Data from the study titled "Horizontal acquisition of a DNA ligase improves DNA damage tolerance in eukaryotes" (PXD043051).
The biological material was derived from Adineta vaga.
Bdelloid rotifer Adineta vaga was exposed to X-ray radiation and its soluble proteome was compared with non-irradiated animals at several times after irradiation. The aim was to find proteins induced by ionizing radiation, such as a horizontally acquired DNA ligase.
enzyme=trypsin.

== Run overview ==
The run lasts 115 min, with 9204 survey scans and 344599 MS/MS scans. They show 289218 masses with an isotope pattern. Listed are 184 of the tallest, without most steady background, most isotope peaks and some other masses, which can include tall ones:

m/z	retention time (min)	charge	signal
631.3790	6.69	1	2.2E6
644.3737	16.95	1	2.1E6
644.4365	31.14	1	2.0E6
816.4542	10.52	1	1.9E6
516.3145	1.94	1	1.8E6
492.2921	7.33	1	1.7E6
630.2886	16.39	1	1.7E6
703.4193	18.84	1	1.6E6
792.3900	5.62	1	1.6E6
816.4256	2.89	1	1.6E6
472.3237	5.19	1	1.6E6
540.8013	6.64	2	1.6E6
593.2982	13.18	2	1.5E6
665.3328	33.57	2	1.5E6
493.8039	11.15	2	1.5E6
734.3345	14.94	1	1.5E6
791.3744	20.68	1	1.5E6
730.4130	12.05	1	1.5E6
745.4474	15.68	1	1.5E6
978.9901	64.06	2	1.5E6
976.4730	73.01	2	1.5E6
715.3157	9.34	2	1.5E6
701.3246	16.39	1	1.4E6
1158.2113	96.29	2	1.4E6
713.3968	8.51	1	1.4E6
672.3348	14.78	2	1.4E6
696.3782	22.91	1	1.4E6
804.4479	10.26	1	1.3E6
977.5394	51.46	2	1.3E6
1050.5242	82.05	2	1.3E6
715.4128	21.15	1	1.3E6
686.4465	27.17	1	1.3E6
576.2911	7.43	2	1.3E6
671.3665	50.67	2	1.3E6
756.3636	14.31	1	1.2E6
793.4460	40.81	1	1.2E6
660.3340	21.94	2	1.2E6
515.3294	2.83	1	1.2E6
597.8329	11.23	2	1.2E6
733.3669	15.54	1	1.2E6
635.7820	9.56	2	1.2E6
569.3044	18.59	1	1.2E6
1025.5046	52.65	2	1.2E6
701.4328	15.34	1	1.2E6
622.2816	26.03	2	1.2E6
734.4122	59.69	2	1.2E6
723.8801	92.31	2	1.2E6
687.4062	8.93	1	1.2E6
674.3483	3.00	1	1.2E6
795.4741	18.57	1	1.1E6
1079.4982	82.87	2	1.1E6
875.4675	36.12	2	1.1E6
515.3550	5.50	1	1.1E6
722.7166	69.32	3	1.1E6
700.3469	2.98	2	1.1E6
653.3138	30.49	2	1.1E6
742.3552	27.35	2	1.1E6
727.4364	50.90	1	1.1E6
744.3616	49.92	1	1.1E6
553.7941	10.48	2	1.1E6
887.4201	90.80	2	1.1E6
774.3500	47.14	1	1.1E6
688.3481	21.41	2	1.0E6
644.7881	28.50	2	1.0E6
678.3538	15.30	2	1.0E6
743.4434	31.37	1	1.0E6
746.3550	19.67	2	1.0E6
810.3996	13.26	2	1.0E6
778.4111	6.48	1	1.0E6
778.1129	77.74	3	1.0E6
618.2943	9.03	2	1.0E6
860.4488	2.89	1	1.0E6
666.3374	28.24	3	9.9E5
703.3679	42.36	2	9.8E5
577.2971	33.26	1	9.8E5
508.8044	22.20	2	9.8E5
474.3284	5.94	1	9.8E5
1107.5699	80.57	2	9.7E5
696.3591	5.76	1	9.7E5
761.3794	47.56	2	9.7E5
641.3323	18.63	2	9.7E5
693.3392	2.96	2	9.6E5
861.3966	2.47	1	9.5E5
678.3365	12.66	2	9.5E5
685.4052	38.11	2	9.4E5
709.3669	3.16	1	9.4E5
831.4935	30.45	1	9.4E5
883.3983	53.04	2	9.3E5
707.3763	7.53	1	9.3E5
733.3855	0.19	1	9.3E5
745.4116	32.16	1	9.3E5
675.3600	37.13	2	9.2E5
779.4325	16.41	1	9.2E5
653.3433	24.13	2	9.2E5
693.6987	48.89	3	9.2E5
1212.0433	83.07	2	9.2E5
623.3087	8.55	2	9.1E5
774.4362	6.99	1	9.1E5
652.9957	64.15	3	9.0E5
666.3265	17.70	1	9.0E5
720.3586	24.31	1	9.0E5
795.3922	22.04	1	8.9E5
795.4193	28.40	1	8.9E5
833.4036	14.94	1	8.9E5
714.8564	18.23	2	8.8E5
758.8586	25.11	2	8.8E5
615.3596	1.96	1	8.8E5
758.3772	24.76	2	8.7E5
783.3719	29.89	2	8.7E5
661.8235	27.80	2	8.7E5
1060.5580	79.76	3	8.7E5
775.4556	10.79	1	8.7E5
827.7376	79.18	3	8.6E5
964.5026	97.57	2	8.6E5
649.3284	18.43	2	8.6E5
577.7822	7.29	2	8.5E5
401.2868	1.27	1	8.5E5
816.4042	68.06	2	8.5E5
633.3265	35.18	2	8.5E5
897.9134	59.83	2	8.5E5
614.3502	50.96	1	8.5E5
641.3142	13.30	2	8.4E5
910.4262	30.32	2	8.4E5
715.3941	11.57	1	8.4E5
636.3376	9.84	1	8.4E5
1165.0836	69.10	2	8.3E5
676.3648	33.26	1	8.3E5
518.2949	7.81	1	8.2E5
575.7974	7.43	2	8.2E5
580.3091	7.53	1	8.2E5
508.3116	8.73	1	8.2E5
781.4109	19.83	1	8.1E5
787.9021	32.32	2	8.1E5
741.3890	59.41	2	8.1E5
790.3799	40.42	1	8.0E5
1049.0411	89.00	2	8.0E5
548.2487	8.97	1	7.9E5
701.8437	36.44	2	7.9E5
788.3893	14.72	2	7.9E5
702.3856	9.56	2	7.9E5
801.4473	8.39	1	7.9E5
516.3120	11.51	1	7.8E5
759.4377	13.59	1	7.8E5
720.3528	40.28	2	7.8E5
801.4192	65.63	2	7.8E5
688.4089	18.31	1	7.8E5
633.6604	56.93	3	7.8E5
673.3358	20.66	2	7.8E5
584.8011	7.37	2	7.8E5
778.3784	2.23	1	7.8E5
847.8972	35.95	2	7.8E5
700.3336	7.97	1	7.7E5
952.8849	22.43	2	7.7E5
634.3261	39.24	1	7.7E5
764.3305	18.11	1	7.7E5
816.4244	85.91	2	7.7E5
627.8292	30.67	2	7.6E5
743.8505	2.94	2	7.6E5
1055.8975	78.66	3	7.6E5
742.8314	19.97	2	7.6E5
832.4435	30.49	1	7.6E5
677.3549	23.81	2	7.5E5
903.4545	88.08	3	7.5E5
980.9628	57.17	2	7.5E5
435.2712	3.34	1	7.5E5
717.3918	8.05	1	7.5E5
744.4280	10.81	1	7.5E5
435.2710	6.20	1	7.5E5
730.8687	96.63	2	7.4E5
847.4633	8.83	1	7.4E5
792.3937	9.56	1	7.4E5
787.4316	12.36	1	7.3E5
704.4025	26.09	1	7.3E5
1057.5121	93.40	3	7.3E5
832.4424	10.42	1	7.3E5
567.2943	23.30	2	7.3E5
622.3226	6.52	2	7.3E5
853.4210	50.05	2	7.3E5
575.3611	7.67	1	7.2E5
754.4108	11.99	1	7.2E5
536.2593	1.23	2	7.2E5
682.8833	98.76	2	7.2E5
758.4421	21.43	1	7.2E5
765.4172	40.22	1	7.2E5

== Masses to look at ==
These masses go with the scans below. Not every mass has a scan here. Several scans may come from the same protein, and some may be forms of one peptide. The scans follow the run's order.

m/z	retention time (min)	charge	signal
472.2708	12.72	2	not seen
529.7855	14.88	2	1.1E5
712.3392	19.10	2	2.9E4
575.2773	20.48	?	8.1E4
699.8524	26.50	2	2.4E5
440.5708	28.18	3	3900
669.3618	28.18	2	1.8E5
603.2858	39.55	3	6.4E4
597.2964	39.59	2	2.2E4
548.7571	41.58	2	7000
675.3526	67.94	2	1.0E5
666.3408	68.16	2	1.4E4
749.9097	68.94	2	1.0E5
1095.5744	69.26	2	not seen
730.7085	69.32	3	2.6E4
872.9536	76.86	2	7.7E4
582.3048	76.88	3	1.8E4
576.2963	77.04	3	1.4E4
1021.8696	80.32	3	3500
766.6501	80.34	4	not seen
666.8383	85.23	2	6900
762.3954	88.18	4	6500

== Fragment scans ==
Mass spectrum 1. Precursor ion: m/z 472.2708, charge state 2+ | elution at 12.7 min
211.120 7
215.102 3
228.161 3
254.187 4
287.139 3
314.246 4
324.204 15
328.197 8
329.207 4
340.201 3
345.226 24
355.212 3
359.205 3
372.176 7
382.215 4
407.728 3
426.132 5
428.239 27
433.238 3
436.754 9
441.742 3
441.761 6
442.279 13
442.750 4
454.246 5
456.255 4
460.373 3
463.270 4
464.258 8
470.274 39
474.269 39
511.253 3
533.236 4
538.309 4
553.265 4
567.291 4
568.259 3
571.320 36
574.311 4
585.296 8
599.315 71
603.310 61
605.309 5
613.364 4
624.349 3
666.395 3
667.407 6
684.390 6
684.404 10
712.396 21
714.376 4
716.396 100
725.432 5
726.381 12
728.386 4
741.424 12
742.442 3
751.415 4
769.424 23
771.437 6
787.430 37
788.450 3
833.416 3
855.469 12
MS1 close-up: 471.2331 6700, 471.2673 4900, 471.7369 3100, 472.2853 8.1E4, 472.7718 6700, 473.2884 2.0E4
Match: ARLEELGR (confident)
Protein: C2 domain-containing protein (VCS650_LOCUS26268, A0A814XDI4, Adineta steineri)
Labelled peaks: 211.120 -> b2-NH3 | 324.204 -> b3-NH3 | 328.197 -> y3-NH3 | 345.226 -> y3 | 372.176 -> internal LEE | 428.239 -> y7-NH3^2+ | 436.754 -> y7^2+ | 442.279 -> a4 | 456.255 -> y4-H2O | 463.270 -> prec-H2O^2+ | 470.274 -> b4 | 474.269 -> y4 | 571.320 -> a5 | 585.296 -> y5-H2O | 599.315 -> b5 | 603.310 -> y5 | 684.404 -> a6 | 712.396 -> b6 | 716.396 -> y6 | 741.424 -> a7 | 751.415 -> b7-H2O | 769.424 -> b7 | 855.469 -> y7-NH3

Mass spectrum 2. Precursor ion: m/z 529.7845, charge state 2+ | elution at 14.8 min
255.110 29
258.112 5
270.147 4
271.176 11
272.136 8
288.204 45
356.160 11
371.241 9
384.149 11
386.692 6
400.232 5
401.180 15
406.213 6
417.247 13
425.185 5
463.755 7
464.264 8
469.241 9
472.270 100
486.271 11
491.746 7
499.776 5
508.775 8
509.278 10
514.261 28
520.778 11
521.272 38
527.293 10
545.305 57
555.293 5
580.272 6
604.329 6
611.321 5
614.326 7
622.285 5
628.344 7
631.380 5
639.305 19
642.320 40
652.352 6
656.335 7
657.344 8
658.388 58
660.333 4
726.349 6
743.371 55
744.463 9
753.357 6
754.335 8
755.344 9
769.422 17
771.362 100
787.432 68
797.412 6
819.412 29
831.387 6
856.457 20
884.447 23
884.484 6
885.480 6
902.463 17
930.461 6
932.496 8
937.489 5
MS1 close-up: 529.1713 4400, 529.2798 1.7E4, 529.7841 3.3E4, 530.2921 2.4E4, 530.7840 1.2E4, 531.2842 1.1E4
Match: DREIQELR (confident)
Protein: C2 domain-containing protein (VCS650_LOCUS26268, A0A814XDI4, Adineta steineri)
Labelled peaks: 255.110 -> b2-NH3 | 271.176 -> y2-NH3 | 272.136 -> b2 | 288.204 -> y2 | 384.149 -> b3-NH3 | 401.180 -> b3 | 417.247 -> y3 | 463.755 -> y7-NH3^2+ | 472.270 -> y7^2+ | 486.271 -> a4 | 514.261 -> b4 | 520.778 -> prec-H2O^2+ | 521.272 -> prec-NH3^2+ | 527.293 -> y4-H2O | 545.305 -> y4 | 614.326 -> a5 | 642.320 -> b5 | 658.388 -> y5 | 743.371 -> a6 | 753.357 -> b6-H2O | 754.335 -> b6-NH3 | 769.422 -> y6-H2O | 771.362 -> b6 | 787.432 -> y6 | 856.457 -> a7 | 884.447 -> b7

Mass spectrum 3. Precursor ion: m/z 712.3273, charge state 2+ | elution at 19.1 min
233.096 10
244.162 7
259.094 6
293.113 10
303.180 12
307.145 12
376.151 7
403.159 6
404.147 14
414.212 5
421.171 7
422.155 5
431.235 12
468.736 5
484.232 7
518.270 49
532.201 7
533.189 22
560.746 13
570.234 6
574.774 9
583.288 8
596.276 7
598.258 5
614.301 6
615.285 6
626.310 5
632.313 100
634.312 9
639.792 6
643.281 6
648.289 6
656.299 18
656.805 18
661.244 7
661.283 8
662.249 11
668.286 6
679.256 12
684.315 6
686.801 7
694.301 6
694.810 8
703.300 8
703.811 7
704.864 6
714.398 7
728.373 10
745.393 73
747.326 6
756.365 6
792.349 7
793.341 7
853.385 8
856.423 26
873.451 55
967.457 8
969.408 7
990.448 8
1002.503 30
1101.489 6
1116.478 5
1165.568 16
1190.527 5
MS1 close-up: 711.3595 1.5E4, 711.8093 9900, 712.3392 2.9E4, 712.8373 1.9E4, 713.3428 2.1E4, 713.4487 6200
Match: EEYEQLNNTQR (confident)
Protein: C2 domain-containing protein (VCS650_LOCUS26268, A0A814XDI4, Adineta steineri)
Labelled peaks: 259.094 -> b2 | 293.113 -> internal EY | 303.180 -> y2 | 404.147 -> b3-H2O | 421.171 -> internal YEQ | 422.155 -> b3 | 518.270 -> y4 | 533.189 -> b4-H2O | 574.774 -> y9-NH3^2+ | 583.288 -> y9^2+ | 614.301 -> y5-H2O | 615.285 -> y5-NH3 | 632.313 -> y5 | 661.244 -> b5-H2O | 679.256 -> b5 | 703.811 -> prec-NH3^2+ | 728.373 -> y6-NH3 | 745.393 -> y6 | 792.349 -> b6 | 856.423 -> y7-NH3 | 873.451 -> y7 | 1002.503 -> y8 | 1165.568 -> y9

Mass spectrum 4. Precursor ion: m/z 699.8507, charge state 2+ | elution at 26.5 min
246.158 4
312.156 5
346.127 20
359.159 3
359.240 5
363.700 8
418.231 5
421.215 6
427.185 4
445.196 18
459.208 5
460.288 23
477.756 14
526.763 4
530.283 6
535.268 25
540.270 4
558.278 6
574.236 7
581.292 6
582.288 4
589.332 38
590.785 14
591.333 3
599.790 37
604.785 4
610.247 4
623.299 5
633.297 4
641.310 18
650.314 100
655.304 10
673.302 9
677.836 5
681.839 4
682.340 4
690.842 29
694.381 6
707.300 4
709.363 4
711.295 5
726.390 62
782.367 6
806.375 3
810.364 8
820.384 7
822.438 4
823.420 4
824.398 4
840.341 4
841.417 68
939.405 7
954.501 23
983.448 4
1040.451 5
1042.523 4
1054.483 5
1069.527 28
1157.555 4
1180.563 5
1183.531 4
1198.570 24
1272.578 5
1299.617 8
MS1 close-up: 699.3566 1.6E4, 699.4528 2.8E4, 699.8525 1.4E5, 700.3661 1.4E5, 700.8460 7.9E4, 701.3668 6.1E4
Match: VTQ(+0.98)DLDHETIAR (confident)
Protein: C2 domain-containing protein (VCS650_LOCUS26268, A0A814XDI4, Adineta steineri)
Labelled peaks: 246.158 -> y2 | 312.156 -> b3-H2O | 346.127 -> internal TQ(+0.98)D | 359.240 -> y3 | 363.700 -> y6^2+ | 421.215 -> y7^2+ | 427.185 -> b4-H2O | 445.196 -> b4 | 459.208 -> internal TQ(+0.98)DL | 460.288 -> y4 | 477.756 -> y8^2+ | 530.283 -> a5 | 535.268 -> y9^2+ | 540.270 -> b5-H2O | 558.278 -> b5 | 589.332 -> y5 | 590.785 -> y10-H2O^2+ | 599.790 -> y10^2+ | 641.310 -> y11-H2O^2+ | 650.314 -> y11^2+ | 673.302 -> b6 | 690.842 -> prec-H2O^2+ | 709.363 -> y6-NH3 | 726.390 -> y6 | 782.367 -> a7 | 810.364 -> b7 | 824.398 -> y7-NH3 | 841.417 -> y7 | 939.405 -> b8 | 954.501 -> y8 | 1040.451 -> b9 | 1069.527 -> y9 | 1180.563 -> y10-H2O | 1198.570 -> y10 | 1299.617 -> y11

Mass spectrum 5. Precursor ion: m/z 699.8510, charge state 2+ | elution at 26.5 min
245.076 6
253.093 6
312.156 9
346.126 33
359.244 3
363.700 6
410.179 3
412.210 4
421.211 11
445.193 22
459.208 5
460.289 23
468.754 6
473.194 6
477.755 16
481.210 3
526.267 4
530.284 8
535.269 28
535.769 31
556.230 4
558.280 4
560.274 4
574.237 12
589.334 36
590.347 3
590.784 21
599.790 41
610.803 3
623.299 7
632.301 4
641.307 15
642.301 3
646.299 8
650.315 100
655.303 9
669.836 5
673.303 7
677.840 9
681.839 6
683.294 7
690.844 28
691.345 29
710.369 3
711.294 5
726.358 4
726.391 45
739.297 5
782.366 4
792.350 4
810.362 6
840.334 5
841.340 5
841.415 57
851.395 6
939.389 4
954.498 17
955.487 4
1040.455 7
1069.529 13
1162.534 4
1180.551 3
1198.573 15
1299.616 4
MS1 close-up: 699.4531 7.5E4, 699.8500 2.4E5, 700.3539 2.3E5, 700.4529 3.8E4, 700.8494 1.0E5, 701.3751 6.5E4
The same precursor as scan 4 and at about the same time. The peaks in common include that scan's y8, y8^2+, y9, y9^2+, y10, y10^2+, y11 and y11^2+.
Match: VTQ(+0.98)DLDHETIAR (confident)
Protein: C2 domain-containing protein (VCS650_LOCUS26268, A0A814XDI4, Adineta steineri)
Labelled peaks: 245.076 -> internal Q(+0.98)D | 253.093 -> internal DH | 312.156 -> b3-H2O | 346.126 -> internal TQ(+0.98)D | 359.244 -> y3 | 363.700 -> y6^2+ | 412.210 -> y7-H2O^2+ | 421.211 -> y7^2+ | 445.193 -> b4 | 459.208 -> internal TQ(+0.98)DL | 460.289 -> y4 | 468.754 -> y8-H2O^2+ | 477.755 -> y8^2+ | 526.267 -> y9-H2O^2+ | 530.284 -> a5 | 535.269 -> y9^2+ | 535.769 -> y9^2+ M+1 | 558.280 -> b5 | 589.334 -> y5 | 590.784 -> y10-H2O^2+ | 599.790 -> y10^2+ | 641.307 -> y11-H2O^2+ | 650.315 -> y11^2+ | 655.303 -> b6-H2O | 673.303 -> b6 | 690.844 -> prec-H2O^2+ | 691.345 -> prec-NH3^2+ | 726.391 -> y6 | 782.366 -> a7 | 792.350 -> b7-H2O | 810.362 -> b7 | 841.415 -> y7 | 954.498 -> y8 | 1040.455 -> b9 | 1069.529 -> y9 | 1180.551 -> y10-H2O | 1198.573 -> y10 | 1299.616 -> y11

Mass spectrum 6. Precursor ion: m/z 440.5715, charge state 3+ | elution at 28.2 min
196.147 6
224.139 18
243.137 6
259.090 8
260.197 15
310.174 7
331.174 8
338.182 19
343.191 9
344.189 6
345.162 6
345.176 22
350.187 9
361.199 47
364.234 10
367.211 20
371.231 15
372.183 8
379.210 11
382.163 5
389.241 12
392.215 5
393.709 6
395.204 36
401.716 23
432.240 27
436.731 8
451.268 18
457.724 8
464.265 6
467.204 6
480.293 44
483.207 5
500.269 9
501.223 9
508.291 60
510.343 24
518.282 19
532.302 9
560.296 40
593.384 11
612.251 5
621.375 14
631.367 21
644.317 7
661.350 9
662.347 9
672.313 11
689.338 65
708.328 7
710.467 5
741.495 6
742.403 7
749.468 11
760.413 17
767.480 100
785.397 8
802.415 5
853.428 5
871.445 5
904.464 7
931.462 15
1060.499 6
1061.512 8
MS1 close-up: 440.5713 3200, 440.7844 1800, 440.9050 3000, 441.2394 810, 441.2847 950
Match: QIHAQE(-18.01)IEELK (unlikely)
Protein: C2 domain-containing protein (VCS650_LOCUS26268, A0A814XDI4, Adineta steineri), if the peptide is right
Labelled peaks: 224.139 -> b2-H2O | 243.137 -> internal IE | 260.197 -> y2 | 345.176 -> b6^2+ | 361.199 -> b3-H2O | 371.231 -> y3-H2O | 379.210 -> b3 | 389.241 -> y3 | 401.716 -> b7^2+ | 432.240 -> b4-H2O | 457.724 -> b8-NH3^2+ | 483.207 -> internal E(-18.01)IEE | 500.269 -> y4-H2O | 518.282 -> y4 | 560.296 -> b5-H2O | 631.367 -> y5 | 672.313 -> b6-NH3 | 689.338 -> b6 | 742.403 -> y6 | 785.397 -> b7-NH3 | 802.415 -> b7 | 853.428 -> y7-NH3 | 931.462 -> b8 | 1060.499 -> b9 | 1061.512 -> y9-NH3

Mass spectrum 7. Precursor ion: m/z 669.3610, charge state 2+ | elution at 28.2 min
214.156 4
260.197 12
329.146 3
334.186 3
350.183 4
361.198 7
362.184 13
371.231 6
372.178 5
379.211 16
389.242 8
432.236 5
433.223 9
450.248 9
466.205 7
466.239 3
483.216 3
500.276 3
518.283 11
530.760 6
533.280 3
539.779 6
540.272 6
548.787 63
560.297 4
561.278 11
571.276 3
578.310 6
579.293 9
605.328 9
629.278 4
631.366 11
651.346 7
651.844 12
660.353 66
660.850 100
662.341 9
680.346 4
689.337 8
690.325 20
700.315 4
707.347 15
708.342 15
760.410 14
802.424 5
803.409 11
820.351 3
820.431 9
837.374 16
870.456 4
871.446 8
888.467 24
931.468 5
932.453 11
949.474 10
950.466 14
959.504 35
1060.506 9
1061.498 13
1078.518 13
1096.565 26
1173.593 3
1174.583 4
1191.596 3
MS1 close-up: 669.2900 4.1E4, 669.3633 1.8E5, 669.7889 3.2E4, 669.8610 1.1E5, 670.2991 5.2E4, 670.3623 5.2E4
Match: QIHAQEIEELK (confident)
Protein: C2 domain-containing protein (VCS650_LOCUS26268, A0A814XDI4, Adineta steineri)
Labelled peaks: 214.156 -> a2 | 260.197 -> y2 | 329.146 -> internal AQE | 361.198 -> b3-H2O | 362.184 -> b3-NH3 | 371.231 -> y3-H2O | 372.178 -> internal EIE | 379.211 -> b3 | 389.242 -> y3 | 432.236 -> b4-H2O | 433.223 -> b4-NH3 | 450.248 -> b4 | 466.205 -> internal HAQE | 466.239 -> b8-H2O^2+ | 500.276 -> y4-H2O | 518.283 -> y4 | 530.760 -> b9-H2O^2+ | 539.779 -> y9-H2O^2+ | 540.272 -> y9-NH3^2+ | 548.787 -> y9^2+ | 560.297 -> b5-H2O | 561.278 -> b5-NH3 | 578.310 -> b5 | 605.328 -> y10^2+ | 631.366 -> y5 | 660.353 -> prec-H2O^2+ | 660.850 -> prec-NH3^2+ | 689.337 -> b6-H2O | 690.325 -> b6-NH3 | 707.347 -> b6 | 760.410 -> y6 | 802.424 -> b7-H2O | 803.409 -> b7-NH3 | 820.431 -> b7 | 870.456 -> y7-H2O | 871.446 -> y7-NH3 | 888.467 -> y7 | 931.468 -> b8-H2O | 932.453 -> b8-NH3 | 949.474 -> b8 | 959.504 -> y8 | 1060.506 -> b9-H2O | 1061.498 -> b9-NH3 | 1078.518 -> b9 | 1096.565 -> y9 | 1173.593 -> b10-H2O | 1174.583 -> b10-NH3 | 1191.596 -> b10

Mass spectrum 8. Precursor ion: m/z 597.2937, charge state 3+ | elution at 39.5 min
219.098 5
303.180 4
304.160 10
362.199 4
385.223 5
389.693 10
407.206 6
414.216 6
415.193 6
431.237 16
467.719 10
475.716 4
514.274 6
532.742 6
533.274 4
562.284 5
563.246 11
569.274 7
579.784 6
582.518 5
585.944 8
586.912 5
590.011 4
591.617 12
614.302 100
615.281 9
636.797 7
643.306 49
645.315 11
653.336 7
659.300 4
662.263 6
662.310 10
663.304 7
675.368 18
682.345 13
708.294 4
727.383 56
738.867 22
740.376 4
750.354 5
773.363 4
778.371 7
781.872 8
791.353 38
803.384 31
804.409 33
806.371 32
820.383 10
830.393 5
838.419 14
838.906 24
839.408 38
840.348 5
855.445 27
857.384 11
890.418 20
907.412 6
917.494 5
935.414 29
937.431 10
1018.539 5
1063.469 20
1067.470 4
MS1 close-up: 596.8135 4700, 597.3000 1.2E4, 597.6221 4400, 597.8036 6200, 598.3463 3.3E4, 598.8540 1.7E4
Match: DIREEYEQLNNT(-18.01)QR (likely)
Protein: C2 domain-containing protein (VCS650_LOCUS26268, A0A814XDI4, Adineta steineri), if the peptide is right
Labelled peaks: 303.180 -> y2 | 385.223 -> b3 | 415.193 -> internal REE | 579.784 -> b9-H2O^2+ | 591.617 -> prec-NH3^3+ | 614.302 -> y5 | 636.797 -> b10-H2O^2+ | 643.306 -> b5 | 727.383 -> y6 | 778.371 -> a6 | 806.371 -> b6 | 838.419 -> y7-NH3 | 855.445 -> y7 | 907.412 -> a7 | 935.414 -> b7 | 1063.469 -> b8

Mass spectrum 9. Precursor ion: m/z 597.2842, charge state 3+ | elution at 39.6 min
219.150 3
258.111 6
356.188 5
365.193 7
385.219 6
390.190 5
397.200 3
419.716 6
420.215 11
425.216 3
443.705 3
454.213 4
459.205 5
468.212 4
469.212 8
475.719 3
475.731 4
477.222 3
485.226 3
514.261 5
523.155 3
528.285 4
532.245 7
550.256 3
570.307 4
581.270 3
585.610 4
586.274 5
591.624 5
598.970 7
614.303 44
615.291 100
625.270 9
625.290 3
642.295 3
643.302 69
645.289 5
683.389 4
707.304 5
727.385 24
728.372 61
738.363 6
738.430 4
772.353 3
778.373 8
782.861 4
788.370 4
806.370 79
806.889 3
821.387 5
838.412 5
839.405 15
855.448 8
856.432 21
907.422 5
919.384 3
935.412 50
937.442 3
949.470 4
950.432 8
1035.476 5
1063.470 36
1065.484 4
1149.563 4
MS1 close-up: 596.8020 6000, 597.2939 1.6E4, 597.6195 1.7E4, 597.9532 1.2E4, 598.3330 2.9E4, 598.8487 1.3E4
Match: DIREEYEQLNNT(-18.01)QR (probable)
Protein: C2 domain-containing protein (VCS650_LOCUS26268, A0A814XDI4, Adineta steineri)
Labelled peaks: 258.111 -> internal EQ | 385.219 -> b3 | 419.716 -> y7-NH3^2+ | 425.216 -> internal LNNT(-18.01) | 459.205 -> b7-H2O^2+ | 468.212 -> b7^2+ | 514.261 -> b4 | 532.245 -> b8^2+ | 614.303 -> y5 | 625.290 -> b5-H2O | 643.302 -> b5 | 727.385 -> y6 | 778.373 -> a6 | 788.370 -> b6-H2O | 806.370 -> b6 | 838.412 -> y7-NH3 | 855.448 -> y7 | 907.422 -> a7 | 935.412 -> b7 | 1035.476 -> a8 | 1063.470 -> b8

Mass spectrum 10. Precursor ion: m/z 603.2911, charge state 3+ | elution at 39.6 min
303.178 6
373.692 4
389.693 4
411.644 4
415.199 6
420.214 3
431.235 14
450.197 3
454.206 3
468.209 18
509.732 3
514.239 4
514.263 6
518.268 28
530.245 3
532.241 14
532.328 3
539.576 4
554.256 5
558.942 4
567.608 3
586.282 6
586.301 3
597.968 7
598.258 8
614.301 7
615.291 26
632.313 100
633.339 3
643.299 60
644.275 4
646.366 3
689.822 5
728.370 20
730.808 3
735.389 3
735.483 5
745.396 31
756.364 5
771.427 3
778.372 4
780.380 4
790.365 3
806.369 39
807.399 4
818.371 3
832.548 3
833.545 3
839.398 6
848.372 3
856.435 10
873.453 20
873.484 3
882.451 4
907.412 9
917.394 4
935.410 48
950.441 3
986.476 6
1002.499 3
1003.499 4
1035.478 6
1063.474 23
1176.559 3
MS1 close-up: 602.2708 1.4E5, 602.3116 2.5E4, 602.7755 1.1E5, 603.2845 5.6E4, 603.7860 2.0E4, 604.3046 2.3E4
Relative to scan 9, this peptide measures about 18.02 Da heavier. Recurring here: scan 9's b4, b5, b6, b7, b7^2+, b8 and b8^2+. Moved by the same mass: that scan's y5 to 632.313, y6 to 745.396, y7 to 873.453.
Match: DIREEYEQLNNTQR (confident)
Protein: C2 domain-containing protein (VCS650_LOCUS26268, A0A814XDI4, Adineta steineri)
Labelled peaks: 303.178 -> y2 | 468.209 -> b7^2+ | 514.263 -> b4 | 518.268 -> y4 | 532.241 -> b8^2+ | 614.301 -> y5-H2O | 615.291 -> y5-NH3 | 632.313 -> y5 | 643.299 -> b5 | 728.370 -> y6-NH3 | 745.396 -> y6 | 778.372 -> a6 | 806.369 -> b6 | 856.435 -> y7-NH3 | 873.453 -> y7 | 907.412 -> a7 | 917.394 -> b7-H2O | 935.410 -> b7 | 1002.499 -> y8 | 1035.478 -> a8 | 1063.474 -> b8 | 1176.559 -> b9

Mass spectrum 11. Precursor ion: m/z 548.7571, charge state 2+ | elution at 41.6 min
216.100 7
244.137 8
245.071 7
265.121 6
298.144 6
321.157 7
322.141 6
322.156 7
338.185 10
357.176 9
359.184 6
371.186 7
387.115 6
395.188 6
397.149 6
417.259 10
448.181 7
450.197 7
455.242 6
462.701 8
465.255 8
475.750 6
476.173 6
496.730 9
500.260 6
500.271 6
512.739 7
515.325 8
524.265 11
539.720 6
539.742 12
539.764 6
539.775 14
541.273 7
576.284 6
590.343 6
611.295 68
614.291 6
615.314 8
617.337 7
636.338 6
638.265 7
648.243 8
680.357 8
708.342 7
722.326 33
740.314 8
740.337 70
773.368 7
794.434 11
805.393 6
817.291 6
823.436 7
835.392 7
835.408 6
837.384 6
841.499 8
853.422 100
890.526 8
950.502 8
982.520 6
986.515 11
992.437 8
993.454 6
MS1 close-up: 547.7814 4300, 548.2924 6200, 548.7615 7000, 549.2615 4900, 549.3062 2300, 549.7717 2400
Match: NELESWYR (confident)
Protein: C2 domain-containing protein (VCS650_LOCUS26268, A0A814XDI4, Adineta steineri)
Labelled peaks: 216.100 -> a2 | 321.157 -> y2-NH3 | 338.185 -> y2 | 357.176 -> b3 | 524.265 -> y3 | 539.742 -> prec-H2O^2+ | 611.295 -> y4 | 722.326 -> y5-H2O | 740.337 -> y5 | 835.408 -> y6-H2O | 853.422 -> y6

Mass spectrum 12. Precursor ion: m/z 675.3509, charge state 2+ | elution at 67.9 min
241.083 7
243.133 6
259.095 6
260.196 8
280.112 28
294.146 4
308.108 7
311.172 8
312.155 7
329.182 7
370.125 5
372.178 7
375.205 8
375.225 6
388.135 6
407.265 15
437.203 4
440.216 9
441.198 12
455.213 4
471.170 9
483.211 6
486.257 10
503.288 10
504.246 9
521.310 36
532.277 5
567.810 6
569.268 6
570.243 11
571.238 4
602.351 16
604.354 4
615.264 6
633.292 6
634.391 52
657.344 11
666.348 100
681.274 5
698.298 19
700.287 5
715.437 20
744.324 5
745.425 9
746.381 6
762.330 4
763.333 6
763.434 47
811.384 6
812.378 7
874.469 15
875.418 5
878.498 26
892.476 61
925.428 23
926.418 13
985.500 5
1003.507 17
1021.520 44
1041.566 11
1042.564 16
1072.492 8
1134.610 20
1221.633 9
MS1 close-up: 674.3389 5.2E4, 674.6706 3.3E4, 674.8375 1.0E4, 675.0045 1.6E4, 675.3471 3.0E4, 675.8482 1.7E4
Match: QSLEEEINFLK (confident)
Protein: C2 domain-containing protein (VCS650_LOCUS26268, A0A814XDI4, Adineta steineri)
Labelled peaks: 241.083 -> internal EE-H2O | 243.133 -> internal LE | 259.095 -> internal EE | 260.196 -> y2 | 311.172 -> b3-H2O | 312.155 -> b3-NH3 | 329.182 -> b3 | 370.125 -> internal EEE-H2O | 372.178 -> internal LEE | 375.205 -> internal INF | 388.135 -> internal EEE | 407.265 -> y3 | 440.216 -> b4-H2O | 441.198 -> b4-NH3 | 504.246 -> internal EINF | 521.310 -> y4 | 567.810 -> y9^2+ | 570.243 -> b5-NH3 | 634.391 -> y5 | 666.348 -> prec-H2O^2+ | 698.298 -> b6-H2O | 745.425 -> y6-H2O | 763.434 -> y6 | 811.384 -> b7-H2O | 874.469 -> y7-H2O | 892.476 -> y7 | 925.428 -> b8-H2O | 926.418 -> b8-NH3 | 1003.507 -> y8-H2O | 1021.520 -> y8 | 1072.492 -> b9-H2O | 1134.610 -> y9 | 1221.633 -> y10
Probably mixed in: C(+57.02)FYYLVQDLK, charge 2, m/z 674.83; its peaks: 308.108 -> b2 | 375.225 -> y3 | 471.170 -> b3 | 602.351 -> y5 | 715.437 -> y6 | 878.498 -> y7 | 1041.566 -> y8

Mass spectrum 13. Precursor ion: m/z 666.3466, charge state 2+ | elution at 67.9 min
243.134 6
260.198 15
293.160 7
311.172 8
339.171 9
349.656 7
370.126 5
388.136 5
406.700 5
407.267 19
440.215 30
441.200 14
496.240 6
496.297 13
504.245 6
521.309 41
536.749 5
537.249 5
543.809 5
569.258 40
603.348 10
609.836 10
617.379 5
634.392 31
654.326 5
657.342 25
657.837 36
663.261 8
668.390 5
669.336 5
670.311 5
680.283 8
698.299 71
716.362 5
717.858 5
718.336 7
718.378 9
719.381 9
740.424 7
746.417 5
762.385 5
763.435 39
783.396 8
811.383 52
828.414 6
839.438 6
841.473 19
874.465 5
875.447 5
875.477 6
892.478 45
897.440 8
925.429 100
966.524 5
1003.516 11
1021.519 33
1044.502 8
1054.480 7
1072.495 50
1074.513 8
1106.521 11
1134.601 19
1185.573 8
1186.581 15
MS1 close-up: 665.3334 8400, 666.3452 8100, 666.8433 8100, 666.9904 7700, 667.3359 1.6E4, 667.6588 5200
Against scan 12, the neutral mass is about 18.01 Da lighter. Recurring here: scan 12's y2, y3, y4, y5, y6, y7, y8 and y9. Shifted by that mass: scan 12's b3 to 311.172.
Match: QS(-18.01)LEEEINFLK (probable)
Protein: C2 domain-containing protein (VCS650_LOCUS26268, A0A814XDI4, Adineta steineri)
Labelled peaks: 243.134 -> internal LE | 260.198 -> y2 | 293.160 -> b3-H2O | 311.172 -> b3 | 370.126 -> internal EEE-H2O | 388.136 -> internal EEE | 407.267 -> y3 | 440.215 -> b4 | 441.200 -> internal S(-18.01)LEE | 504.245 -> internal EINF | 521.309 -> y4 | 569.258 -> b5 | 634.392 -> y5 | 657.342 -> prec-H2O^2+ | 657.837 -> prec-NH3^2+ | 680.283 -> b6-H2O | 698.299 -> b6 | 746.417 -> y6-NH3 | 763.435 -> y6 | 811.383 -> b7 | 874.465 -> y7-H2O | 875.447 -> y7-NH3 | 892.478 -> y7 | 925.429 -> b8 | 1003.516 -> y8-H2O | 1021.519 -> y8 | 1044.502 -> a9 | 1054.480 -> b9-H2O | 1072.495 -> b9 | 1134.601 -> y9 | 1185.573 -> b10

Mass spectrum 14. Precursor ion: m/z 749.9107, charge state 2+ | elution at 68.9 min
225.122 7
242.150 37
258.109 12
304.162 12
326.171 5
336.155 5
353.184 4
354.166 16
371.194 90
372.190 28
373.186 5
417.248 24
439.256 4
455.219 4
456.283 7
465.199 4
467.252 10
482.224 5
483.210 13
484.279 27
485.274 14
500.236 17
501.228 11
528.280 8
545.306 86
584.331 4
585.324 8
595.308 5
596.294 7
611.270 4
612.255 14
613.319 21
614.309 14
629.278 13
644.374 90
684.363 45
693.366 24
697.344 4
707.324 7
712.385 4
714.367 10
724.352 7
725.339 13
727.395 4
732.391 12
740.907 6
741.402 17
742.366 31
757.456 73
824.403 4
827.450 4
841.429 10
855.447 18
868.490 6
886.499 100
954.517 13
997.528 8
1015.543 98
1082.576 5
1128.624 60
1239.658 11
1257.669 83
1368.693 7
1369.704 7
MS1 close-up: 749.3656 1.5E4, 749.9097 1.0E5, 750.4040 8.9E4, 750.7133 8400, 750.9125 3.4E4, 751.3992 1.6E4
Match: IQELEELVQIER (confident)
Protein: C2 domain-containing protein (VCS650_LOCUS26268, A0A814XDI4, Adineta steineri)
Labelled peaks: 225.122 -> b2-NH3 | 242.150 -> b2 | 258.109 -> internal QE | 304.162 -> y2 | 353.184 -> b3-H2O | 354.166 -> b3-NH3 | 371.194 -> b3 | 417.248 -> y3 | 456.283 -> a4 | 467.252 -> b4-NH3 | 484.279 -> b4 | 500.236 -> internal QELE | 528.280 -> y4-NH3 | 545.306 -> y4 | 585.324 -> a5 | 595.308 -> b5-H2O | 596.294 -> b5-NH3 | 613.319 -> b5 | 644.374 -> y5 | 684.363 -> y11-H2O^2+ | 693.366 -> y11^2+ | 714.367 -> a6 | 724.352 -> b6-H2O | 725.339 -> b6-NH3 | 740.907 -> prec-H2O^2+ | 741.402 -> prec-NH3^2+ | 742.366 -> b6 | 757.456 -> y6 | 827.450 -> a7 | 855.447 -> b7 | 868.490 -> y7-H2O | 886.499 -> y7 | 954.517 -> b8 | 997.528 -> y8-H2O | 1015.543 -> y8 | 1082.576 -> b9 | 1128.624 -> y9 | 1239.658 -> y10-H2O | 1257.669 -> y10 | 1368.693 -> y11-NH3 | 1369.704 -> y11-NH3 M+1

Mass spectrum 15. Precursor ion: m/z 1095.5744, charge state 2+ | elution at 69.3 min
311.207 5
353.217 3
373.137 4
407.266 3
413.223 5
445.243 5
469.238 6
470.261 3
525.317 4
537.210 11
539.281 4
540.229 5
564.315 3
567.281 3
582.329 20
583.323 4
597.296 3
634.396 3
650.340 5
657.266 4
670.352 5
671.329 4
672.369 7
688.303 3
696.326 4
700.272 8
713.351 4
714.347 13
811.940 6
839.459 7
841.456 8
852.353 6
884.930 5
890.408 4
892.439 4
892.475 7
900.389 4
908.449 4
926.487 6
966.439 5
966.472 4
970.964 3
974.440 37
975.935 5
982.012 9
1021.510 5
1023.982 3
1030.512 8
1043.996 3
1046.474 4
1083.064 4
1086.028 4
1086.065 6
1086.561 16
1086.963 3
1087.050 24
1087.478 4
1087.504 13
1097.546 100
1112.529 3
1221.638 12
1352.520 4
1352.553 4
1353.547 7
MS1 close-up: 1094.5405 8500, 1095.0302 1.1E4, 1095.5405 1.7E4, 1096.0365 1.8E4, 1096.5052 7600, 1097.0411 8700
Compared with scan 12, this peptide measures about 840.45 Da heavier. Recurring here: that scan's y3, y5, y7, y8 and y10.
Match: VQLENEKQSLEEEINFLK (confident)
Protein: C2 domain-containing protein (VCS650_LOCUS26268, A0A814XDI4, Adineta steineri)
Labelled peaks: 373.137 -> internal ENE | 407.266 -> y3 | 470.261 -> b4 | 567.281 -> b5-NH3 | 634.396 -> y5 | 696.326 -> b6-NH3 | 713.351 -> b6 | 714.347 -> b12^2+ | 841.456 -> b7 | 892.439 -> b15^2+ | 892.475 -> y7 | 982.012 -> y16^2+ | 1021.510 -> y8 | 1086.561 -> prec-H2O^2+ | 1087.050 -> prec-NH3^2+ | 1221.638 -> y10
Probably mixed in: SGVPAGISGLSSYDSLYC(+57.02)DSR, charge 2, m/z 1096.01; its peaks: 469.238 -> b6 | 537.210 -> y4 | 582.329 -> b7 | 700.272 -> y5 | 839.459 -> b10 | 900.389 -> y7 | 1352.553 -> y11

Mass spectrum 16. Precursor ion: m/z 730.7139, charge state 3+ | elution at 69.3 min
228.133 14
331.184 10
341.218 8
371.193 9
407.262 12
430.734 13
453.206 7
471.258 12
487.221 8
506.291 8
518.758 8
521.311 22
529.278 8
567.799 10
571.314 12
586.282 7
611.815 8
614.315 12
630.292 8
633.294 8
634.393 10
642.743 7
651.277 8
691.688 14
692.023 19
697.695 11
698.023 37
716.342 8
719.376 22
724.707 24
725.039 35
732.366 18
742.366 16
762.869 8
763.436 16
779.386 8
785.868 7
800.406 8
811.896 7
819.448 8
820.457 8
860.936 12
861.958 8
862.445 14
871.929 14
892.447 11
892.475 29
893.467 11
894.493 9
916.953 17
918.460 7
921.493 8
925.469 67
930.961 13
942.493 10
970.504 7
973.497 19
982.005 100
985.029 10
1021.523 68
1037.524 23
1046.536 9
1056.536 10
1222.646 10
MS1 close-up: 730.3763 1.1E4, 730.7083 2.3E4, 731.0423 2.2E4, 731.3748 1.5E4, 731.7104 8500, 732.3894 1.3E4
The same neutral mass as scan 15, in a different charge state and at about the same time. Recurring here: that scan's b15^2+, y3, y5, y7, y8 and y16^2+.
Match: VQLENEKQSLEEEINFLK (confident)
Protein: C2 domain-containing protein (VCS650_LOCUS26268, A0A814XDI4, Adineta steineri)
Labelled peaks: 228.133 -> b2 | 341.218 -> b3 | 371.193 -> internal QLE | 407.262 -> y3 | 521.311 -> y4 | 567.799 -> y9^2+ | 634.393 -> y5 | 697.695 -> y17^3+ | 724.707 -> prec-H2O^3+ | 725.039 -> prec-NH3^3+ | 763.436 -> y6 | 860.936 -> y14^2+ | 892.447 -> b15^2+ | 892.475 -> y7 | 916.953 -> y15-NH3^2+ | 925.469 -> y15^2+ | 973.497 -> y16-NH3^2+ | 982.005 -> y16^2+ | 1021.523 -> y8 | 1037.524 -> y17-NH3^2+ | 1056.536 -> b9

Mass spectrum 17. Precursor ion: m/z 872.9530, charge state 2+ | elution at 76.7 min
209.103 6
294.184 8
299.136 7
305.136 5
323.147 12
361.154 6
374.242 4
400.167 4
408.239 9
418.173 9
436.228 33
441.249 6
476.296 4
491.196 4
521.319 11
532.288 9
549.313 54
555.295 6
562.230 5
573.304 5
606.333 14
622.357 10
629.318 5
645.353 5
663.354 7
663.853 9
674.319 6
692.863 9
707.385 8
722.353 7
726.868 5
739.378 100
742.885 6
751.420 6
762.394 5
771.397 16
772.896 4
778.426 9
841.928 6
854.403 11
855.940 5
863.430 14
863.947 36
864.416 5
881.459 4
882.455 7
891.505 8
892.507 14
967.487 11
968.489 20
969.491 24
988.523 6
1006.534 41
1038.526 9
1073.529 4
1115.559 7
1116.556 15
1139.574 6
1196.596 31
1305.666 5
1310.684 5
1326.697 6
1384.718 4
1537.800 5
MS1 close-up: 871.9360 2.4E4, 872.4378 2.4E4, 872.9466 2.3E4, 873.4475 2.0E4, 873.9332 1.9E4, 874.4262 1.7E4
Match: HANLIGTALDPSNFFK (confident)
Protein: C2 domain-containing protein (VCS650_LOCUS26268, A0A814XDI4, Adineta steineri)
Labelled peaks: 209.103 -> b2 | 294.184 -> y2 | 299.136 -> internal PSN | 305.136 -> b3-H2O | 323.147 -> b3 | 436.228 -> b4 | 441.249 -> y3 | 521.319 -> a5 | 532.288 -> b5-NH3 | 549.313 -> b5 | 555.295 -> y4 | 606.333 -> b6 | 707.385 -> b7 | 722.353 -> y6-NH3 | 739.378 -> y6 | 778.426 -> b8 | 854.403 -> y7 | 863.947 -> prec-H2O^2+ | 891.505 -> b9 | 967.487 -> y8 | 988.523 -> b10-H2O | 1006.534 -> b10 | 1038.526 -> y9 | 1139.574 -> y10 | 1196.596 -> y11

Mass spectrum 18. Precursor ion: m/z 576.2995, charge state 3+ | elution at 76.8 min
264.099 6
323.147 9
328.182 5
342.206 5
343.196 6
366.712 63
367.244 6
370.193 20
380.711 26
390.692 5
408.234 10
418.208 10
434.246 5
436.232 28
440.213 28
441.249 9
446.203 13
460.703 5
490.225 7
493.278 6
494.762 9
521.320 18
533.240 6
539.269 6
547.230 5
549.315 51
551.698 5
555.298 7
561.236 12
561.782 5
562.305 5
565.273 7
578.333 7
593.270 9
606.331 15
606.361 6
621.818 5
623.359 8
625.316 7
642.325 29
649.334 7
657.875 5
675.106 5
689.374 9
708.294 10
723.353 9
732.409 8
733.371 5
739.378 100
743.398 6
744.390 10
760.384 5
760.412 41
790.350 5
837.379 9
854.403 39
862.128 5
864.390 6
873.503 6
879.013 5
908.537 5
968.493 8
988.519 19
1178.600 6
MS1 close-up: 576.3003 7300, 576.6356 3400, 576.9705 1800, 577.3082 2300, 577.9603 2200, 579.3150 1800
Compared with scan 17, the neutral mass is about 18.01 Da lighter. The peaks in common include that scan's b3, b4, b5, b6, y3, y4, y6 and y7. Moved by the same mass: that scan's b7 to 689.374, b8 to 760.412, b9 to 873.503, b10 to 988.519, y11 to 1178.600.
Match: HANLIGT(-18.01)ALDPSNFFK (probable)
Protein: C2 domain-containing protein (VCS650_LOCUS26268, A0A814XDI4, Adineta steineri)
Labelled peaks: 323.147 -> b3 | 370.193 -> y6^2+ | 380.711 -> b8^2+ | 408.234 -> a4 | 436.232 -> b4 | 441.249 -> y3 | 446.203 -> internal PSNF | 494.762 -> b10^2+ | 521.320 -> a5 | 549.315 -> b5 | 555.298 -> y4 | 593.270 -> internal PSNFF | 606.331 -> b6 | 642.325 -> y5 | 689.374 -> b7 | 739.378 -> y6 | 743.398 -> b8-NH3 | 760.412 -> b8 | 837.379 -> y7-NH3 | 854.403 -> y7 | 873.503 -> b9 | 988.519 -> b10 | 1178.600 -> y11

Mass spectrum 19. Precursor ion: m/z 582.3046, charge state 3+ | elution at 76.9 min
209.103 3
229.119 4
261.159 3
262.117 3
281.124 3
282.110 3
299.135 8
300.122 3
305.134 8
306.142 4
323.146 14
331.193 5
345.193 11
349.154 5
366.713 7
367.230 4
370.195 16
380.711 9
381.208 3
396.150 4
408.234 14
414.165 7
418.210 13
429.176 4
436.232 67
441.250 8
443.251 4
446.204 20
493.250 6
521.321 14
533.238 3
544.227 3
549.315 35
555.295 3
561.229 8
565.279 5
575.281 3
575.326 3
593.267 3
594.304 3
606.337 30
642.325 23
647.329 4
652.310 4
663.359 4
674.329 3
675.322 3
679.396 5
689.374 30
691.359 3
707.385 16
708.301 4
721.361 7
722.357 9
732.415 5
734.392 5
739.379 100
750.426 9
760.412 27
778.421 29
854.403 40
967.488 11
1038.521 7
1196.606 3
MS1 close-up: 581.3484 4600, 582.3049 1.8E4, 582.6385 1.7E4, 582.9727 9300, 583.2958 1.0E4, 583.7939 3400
The same neutral mass as scan 17, in a different charge state and at about the same time. Shared peaks include scan 17's b8, y3, y4, y6, y7, y8, y9 and y11.
Match: HANLIGTALDPSNFFK (confident)
Protein: C2 domain-containing protein (VCS650_LOCUS26268, A0A814XDI4, Adineta steineri)
Labelled peaks: 209.103 -> b2 | 229.119 -> internal LD | 262.117 -> internal NF | 281.124 -> internal PSN-H2O | 282.110 -> internal DPS-H2O | 299.135 -> internal PSN | 300.122 -> internal DPS | 305.134 -> b3-H2O | 323.146 -> b3 | 345.193 -> b7-H2O^2+ | 349.154 -> internal SNF | 370.195 -> y6^2+ | 380.711 -> b8-H2O^2+ | 408.234 -> a4 | 414.165 -> internal DPSN | 436.232 -> b4 | 441.250 -> y3 | 446.204 -> internal PSNF | 521.321 -> a5 | 549.315 -> b5 | 555.295 -> y4 | 606.337 -> b6 | 642.325 -> y5 | 689.374 -> b7-H2O | 707.385 -> b7 | 721.361 -> y6-H2O | 722.357 -> y6-NH3 | 739.379 -> y6 | 750.426 -> a8 | 760.412 -> b8-H2O | 778.421 -> b8 | 854.403 -> y7 | 967.488 -> y8 | 1038.521 -> y9 | 1196.606 -> y11

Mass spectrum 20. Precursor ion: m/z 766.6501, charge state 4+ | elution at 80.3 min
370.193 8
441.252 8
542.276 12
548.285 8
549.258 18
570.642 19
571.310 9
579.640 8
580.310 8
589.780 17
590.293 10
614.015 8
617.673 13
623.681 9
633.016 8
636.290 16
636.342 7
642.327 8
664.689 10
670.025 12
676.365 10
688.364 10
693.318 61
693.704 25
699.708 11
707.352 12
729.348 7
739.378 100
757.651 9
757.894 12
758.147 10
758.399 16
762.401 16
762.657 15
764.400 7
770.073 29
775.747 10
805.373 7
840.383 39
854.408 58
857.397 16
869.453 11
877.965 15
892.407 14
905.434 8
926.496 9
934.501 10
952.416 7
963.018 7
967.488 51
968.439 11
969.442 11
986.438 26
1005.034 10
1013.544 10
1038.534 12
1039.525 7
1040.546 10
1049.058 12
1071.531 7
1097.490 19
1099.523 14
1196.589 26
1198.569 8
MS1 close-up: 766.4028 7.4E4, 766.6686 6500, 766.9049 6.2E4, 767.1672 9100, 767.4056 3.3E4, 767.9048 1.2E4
Against scan 19, the neutral mass is about 1318.68 Da heavier. Shared peaks include that scan's y3, y5, y6, y6^2+, y7, y8, y9 and y11.
Match: QIHAQEIEELKHANLIGTALDPSNFFK (probable)
Protein: C2 domain-containing protein (VCS650_LOCUS26268, A0A814XDI4, Adineta steineri)
Labelled peaks: 370.193 -> y6^2+ | 441.252 -> y3 | 590.293 -> y11-NH3^2+ | 642.327 -> y5 | 699.708 -> b19^3+ | 707.352 -> b6 | 739.378 -> y6 | 762.401 -> prec-NH3^4+ | 762.657 -> prec-NH3^4+ M+1 | 764.400 -> b13^2+ | 775.747 -> b21^3+ | 854.408 -> y7 | 869.453 -> b15-NH3^2+ | 877.965 -> b15^2+ | 934.501 -> b16^2+ | 963.018 -> b17^2+ | 967.488 -> y8 | 1005.034 -> b18-NH3^2+ | 1013.544 -> b18^2+ | 1038.534 -> y9 | 1040.546 -> b19-NH3^2+ | 1049.058 -> b19^2+ | 1196.589 -> y11

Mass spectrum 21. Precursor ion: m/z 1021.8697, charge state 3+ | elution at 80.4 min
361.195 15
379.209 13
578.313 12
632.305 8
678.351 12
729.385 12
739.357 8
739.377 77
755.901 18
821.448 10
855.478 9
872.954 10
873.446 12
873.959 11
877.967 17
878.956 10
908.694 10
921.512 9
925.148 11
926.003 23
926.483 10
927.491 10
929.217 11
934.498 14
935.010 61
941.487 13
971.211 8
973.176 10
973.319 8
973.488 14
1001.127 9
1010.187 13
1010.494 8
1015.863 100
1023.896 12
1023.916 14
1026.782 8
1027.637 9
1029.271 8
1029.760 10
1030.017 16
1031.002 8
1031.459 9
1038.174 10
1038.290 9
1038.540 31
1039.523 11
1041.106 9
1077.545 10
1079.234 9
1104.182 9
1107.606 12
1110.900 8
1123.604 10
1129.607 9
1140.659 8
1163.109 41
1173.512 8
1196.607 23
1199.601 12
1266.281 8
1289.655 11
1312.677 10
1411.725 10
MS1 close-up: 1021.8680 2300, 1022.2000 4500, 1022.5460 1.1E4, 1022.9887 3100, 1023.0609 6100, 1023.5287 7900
Same neutral mass as scan 20, at another charge and at about the same time. Recurring here: scan 20's b15^2+, b16^2+, y6, y9 and y11.
Match: QIHAQEIEELKHANLIGTALDPSNFFK (probable)
Protein: C2 domain-containing protein (VCS650_LOCUS26268, A0A814XDI4, Adineta steineri)
Labelled peaks: 361.195 -> b3-H2O | 379.209 -> b3 | 578.313 -> b5 | 739.377 -> y6 | 755.901 -> b13-NH3^2+ | 872.954 -> y16^2+ | 877.967 -> b15^2+ | 926.003 -> b16-NH3^2+ | 934.498 -> b16^2+ | 941.487 -> y25^3+ | 1015.863 -> prec-H2O^3+ | 1038.540 -> y9 | 1163.109 -> b21^2+ | 1196.607 -> y11 | 1411.725 -> y25^2+

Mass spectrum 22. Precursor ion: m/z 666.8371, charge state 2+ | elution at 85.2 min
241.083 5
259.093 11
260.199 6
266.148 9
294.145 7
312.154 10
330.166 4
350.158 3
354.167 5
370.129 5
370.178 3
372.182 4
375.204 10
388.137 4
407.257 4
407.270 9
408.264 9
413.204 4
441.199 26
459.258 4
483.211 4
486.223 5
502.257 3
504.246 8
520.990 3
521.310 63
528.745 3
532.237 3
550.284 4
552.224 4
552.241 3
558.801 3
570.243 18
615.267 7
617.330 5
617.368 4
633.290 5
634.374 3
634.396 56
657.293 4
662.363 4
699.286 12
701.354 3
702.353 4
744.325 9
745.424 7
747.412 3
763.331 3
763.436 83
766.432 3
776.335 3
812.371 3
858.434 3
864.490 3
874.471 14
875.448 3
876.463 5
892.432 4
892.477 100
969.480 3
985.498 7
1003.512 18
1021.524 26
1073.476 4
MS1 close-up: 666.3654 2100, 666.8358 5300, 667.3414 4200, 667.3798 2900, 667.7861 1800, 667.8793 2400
Against scan 12, the neutral mass is about 17.03 Da lighter. The peaks in common include scan 12's y2, y3, y4, y5, y6, y7 and y8. Shifted by that mass: that scan's b3 to 312.154.
Match: (-17.03)-QSLEEEINFLK (confident)
Protein: C2 domain-containing protein (VCS650_LOCUS26268, A0A814XDI4, Adineta steineri)
Labelled peaks: 241.083 -> internal EE-H2O | 259.093 -> internal EE | 260.199 -> y2 | 294.145 -> b3-H2O | 312.154 -> b3 | 330.166 -> internal SLE | 375.204 -> internal INF | 388.137 -> internal EEE | 407.270 -> y3 | 413.204 -> a4 | 441.199 -> b4 | 486.223 -> internal EEIN | 502.257 -> y8-H2O^2+ | 504.246 -> internal EINF | 521.310 -> y4 | 558.801 -> y9-H2O^2+ | 570.243 -> b5 | 617.368 -> y5-NH3 | 634.396 -> y5 | 699.286 -> b6 | 745.424 -> y6-H2O | 763.436 -> y6 | 812.371 -> b7 | 874.471 -> y7-H2O | 875.448 -> y7-NH3 | 892.477 -> y7 | 1003.512 -> y8-H2O | 1021.524 -> y8 | 1073.476 -> b9

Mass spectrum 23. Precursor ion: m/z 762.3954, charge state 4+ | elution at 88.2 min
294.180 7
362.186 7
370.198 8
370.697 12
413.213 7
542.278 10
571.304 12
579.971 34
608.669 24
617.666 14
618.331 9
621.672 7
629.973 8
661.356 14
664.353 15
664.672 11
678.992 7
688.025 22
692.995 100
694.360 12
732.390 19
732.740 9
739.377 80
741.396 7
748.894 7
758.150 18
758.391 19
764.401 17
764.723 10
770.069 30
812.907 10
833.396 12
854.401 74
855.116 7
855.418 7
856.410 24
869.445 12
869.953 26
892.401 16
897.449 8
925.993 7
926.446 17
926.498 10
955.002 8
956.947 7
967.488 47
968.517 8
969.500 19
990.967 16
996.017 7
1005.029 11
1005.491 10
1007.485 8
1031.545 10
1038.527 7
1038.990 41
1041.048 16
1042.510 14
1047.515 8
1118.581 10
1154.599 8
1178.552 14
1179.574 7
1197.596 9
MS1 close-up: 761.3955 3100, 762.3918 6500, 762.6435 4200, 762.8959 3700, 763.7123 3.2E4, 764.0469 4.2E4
Against scan 20, this peptide measures about 17.02 Da lighter. The peaks in common include scan 20's y6, y6^2+, y7, y8 and y9. Shifted by that mass, divided by the ion's charge: scan 20's b15^2+ to 869.445, b16^2+ to 925.993, b18^2+ to 1005.029, b21^3+ to 770.069.
Match: (-17.03)-QIHAQEIEELKHANLIGTALDPSNFFK (probable)
Protein: C2 domain-containing protein (VCS650_LOCUS26268, A0A814XDI4, Adineta steineri)
Labelled peaks: 294.180 -> y2 | 362.186 -> b3 | 370.198 -> y6^2+ | 542.278 -> b14^3+ | 579.971 -> b15^3+ | 617.666 -> b16^3+ | 739.377 -> y6 | 758.150 -> prec-NH3^4+ | 770.069 -> b21^3+ | 812.907 -> b14^2+ | 854.401 -> y7 | 869.445 -> b15^2+ | 925.993 -> b16^2+ | 926.498 -> b16^2+ M+1 | 967.488 -> y8 | 996.017 -> b18-H2O^2+ | 1005.029 -> b18^2+ | 1031.545 -> b19-H2O^2+ | 1038.527 -> y9 | 1154.599 -> b21^2+ | 1179.574 -> y11-NH3

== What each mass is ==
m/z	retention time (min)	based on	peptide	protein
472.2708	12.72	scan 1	ARLEELGR	C2 domain-containing protein (A0A814XDI4)
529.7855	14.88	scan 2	DREIQELR	C2 domain-containing protein (A0A814XDI4)
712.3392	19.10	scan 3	EEYEQLNNTQR	C2 domain-containing protein (A0A814XDI4)
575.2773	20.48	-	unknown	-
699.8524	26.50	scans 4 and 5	VTQ(+0.98)DLDHETIAR	C2 domain-containing protein (A0A814XDI4)
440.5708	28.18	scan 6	QIHAQE(-18.01)IEELK (only a guess)	C2 domain-containing protein (A0A814XDI4), if the peptide is right
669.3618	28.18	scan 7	QIHAQEIEELK	C2 domain-containing protein (A0A814XDI4)
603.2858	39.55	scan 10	DIREEYEQLNNTQR	C2 domain-containing protein (A0A814XDI4)
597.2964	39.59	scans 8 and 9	DIREEYEQLNNT(-18.01)QR	C2 domain-containing protein (A0A814XDI4)
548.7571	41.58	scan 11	NELESWYR	C2 domain-containing protein (A0A814XDI4)
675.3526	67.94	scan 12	QSLEEEINFLK	C2 domain-containing protein (A0A814XDI4)
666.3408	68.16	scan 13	QS(-18.01)LEEEINFLK	C2 domain-containing protein (A0A814XDI4)
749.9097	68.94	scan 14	IQELEELVQIER	C2 domain-containing protein (A0A814XDI4)
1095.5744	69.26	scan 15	VQLENEKQSLEEEINFLK	C2 domain-containing protein (A0A814XDI4)
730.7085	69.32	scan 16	VQLENEKQSLEEEINFLK	C2 domain-containing protein (A0A814XDI4)
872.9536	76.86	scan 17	HANLIGTALDPSNFFK	C2 domain-containing protein (A0A814XDI4)
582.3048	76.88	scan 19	HANLIGTALDPSNFFK	C2 domain-containing protein (A0A814XDI4)
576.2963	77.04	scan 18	HANLIGT(-18.01)ALDPSNFFK	C2 domain-containing protein (A0A814XDI4)
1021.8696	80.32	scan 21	QIHAQEIEELKHANLIGTALDPSNFFK	C2 domain-containing protein (A0A814XDI4)
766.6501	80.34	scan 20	QIHAQEIEELKHANLIGTALDPSNFFK	C2 domain-containing protein (A0A814XDI4)
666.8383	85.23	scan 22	(-17.03)-QSLEEEINFLK	C2 domain-containing protein (A0A814XDI4)
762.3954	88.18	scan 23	(-17.03)-QIHAQEIEELKHANLIGTALDPSNFFK	C2 domain-containing protein (A0A814XDI4)

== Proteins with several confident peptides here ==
- Scans 1, 2, 3, 4, 5, 7, 9, 10, 11, 12, 13, 14, 15, 16, 17, 18, 19, 20, 21, 22 and 23: 12 peptides of C2 domain-containing protein (VCS650_LOCUS26268, A0A814XDI4, Adineta steineri). These scans cover residues 292-348, 357-378, 435-446 and 457-472 of its 1520 residues. Scans 6 and 8 may belong here too.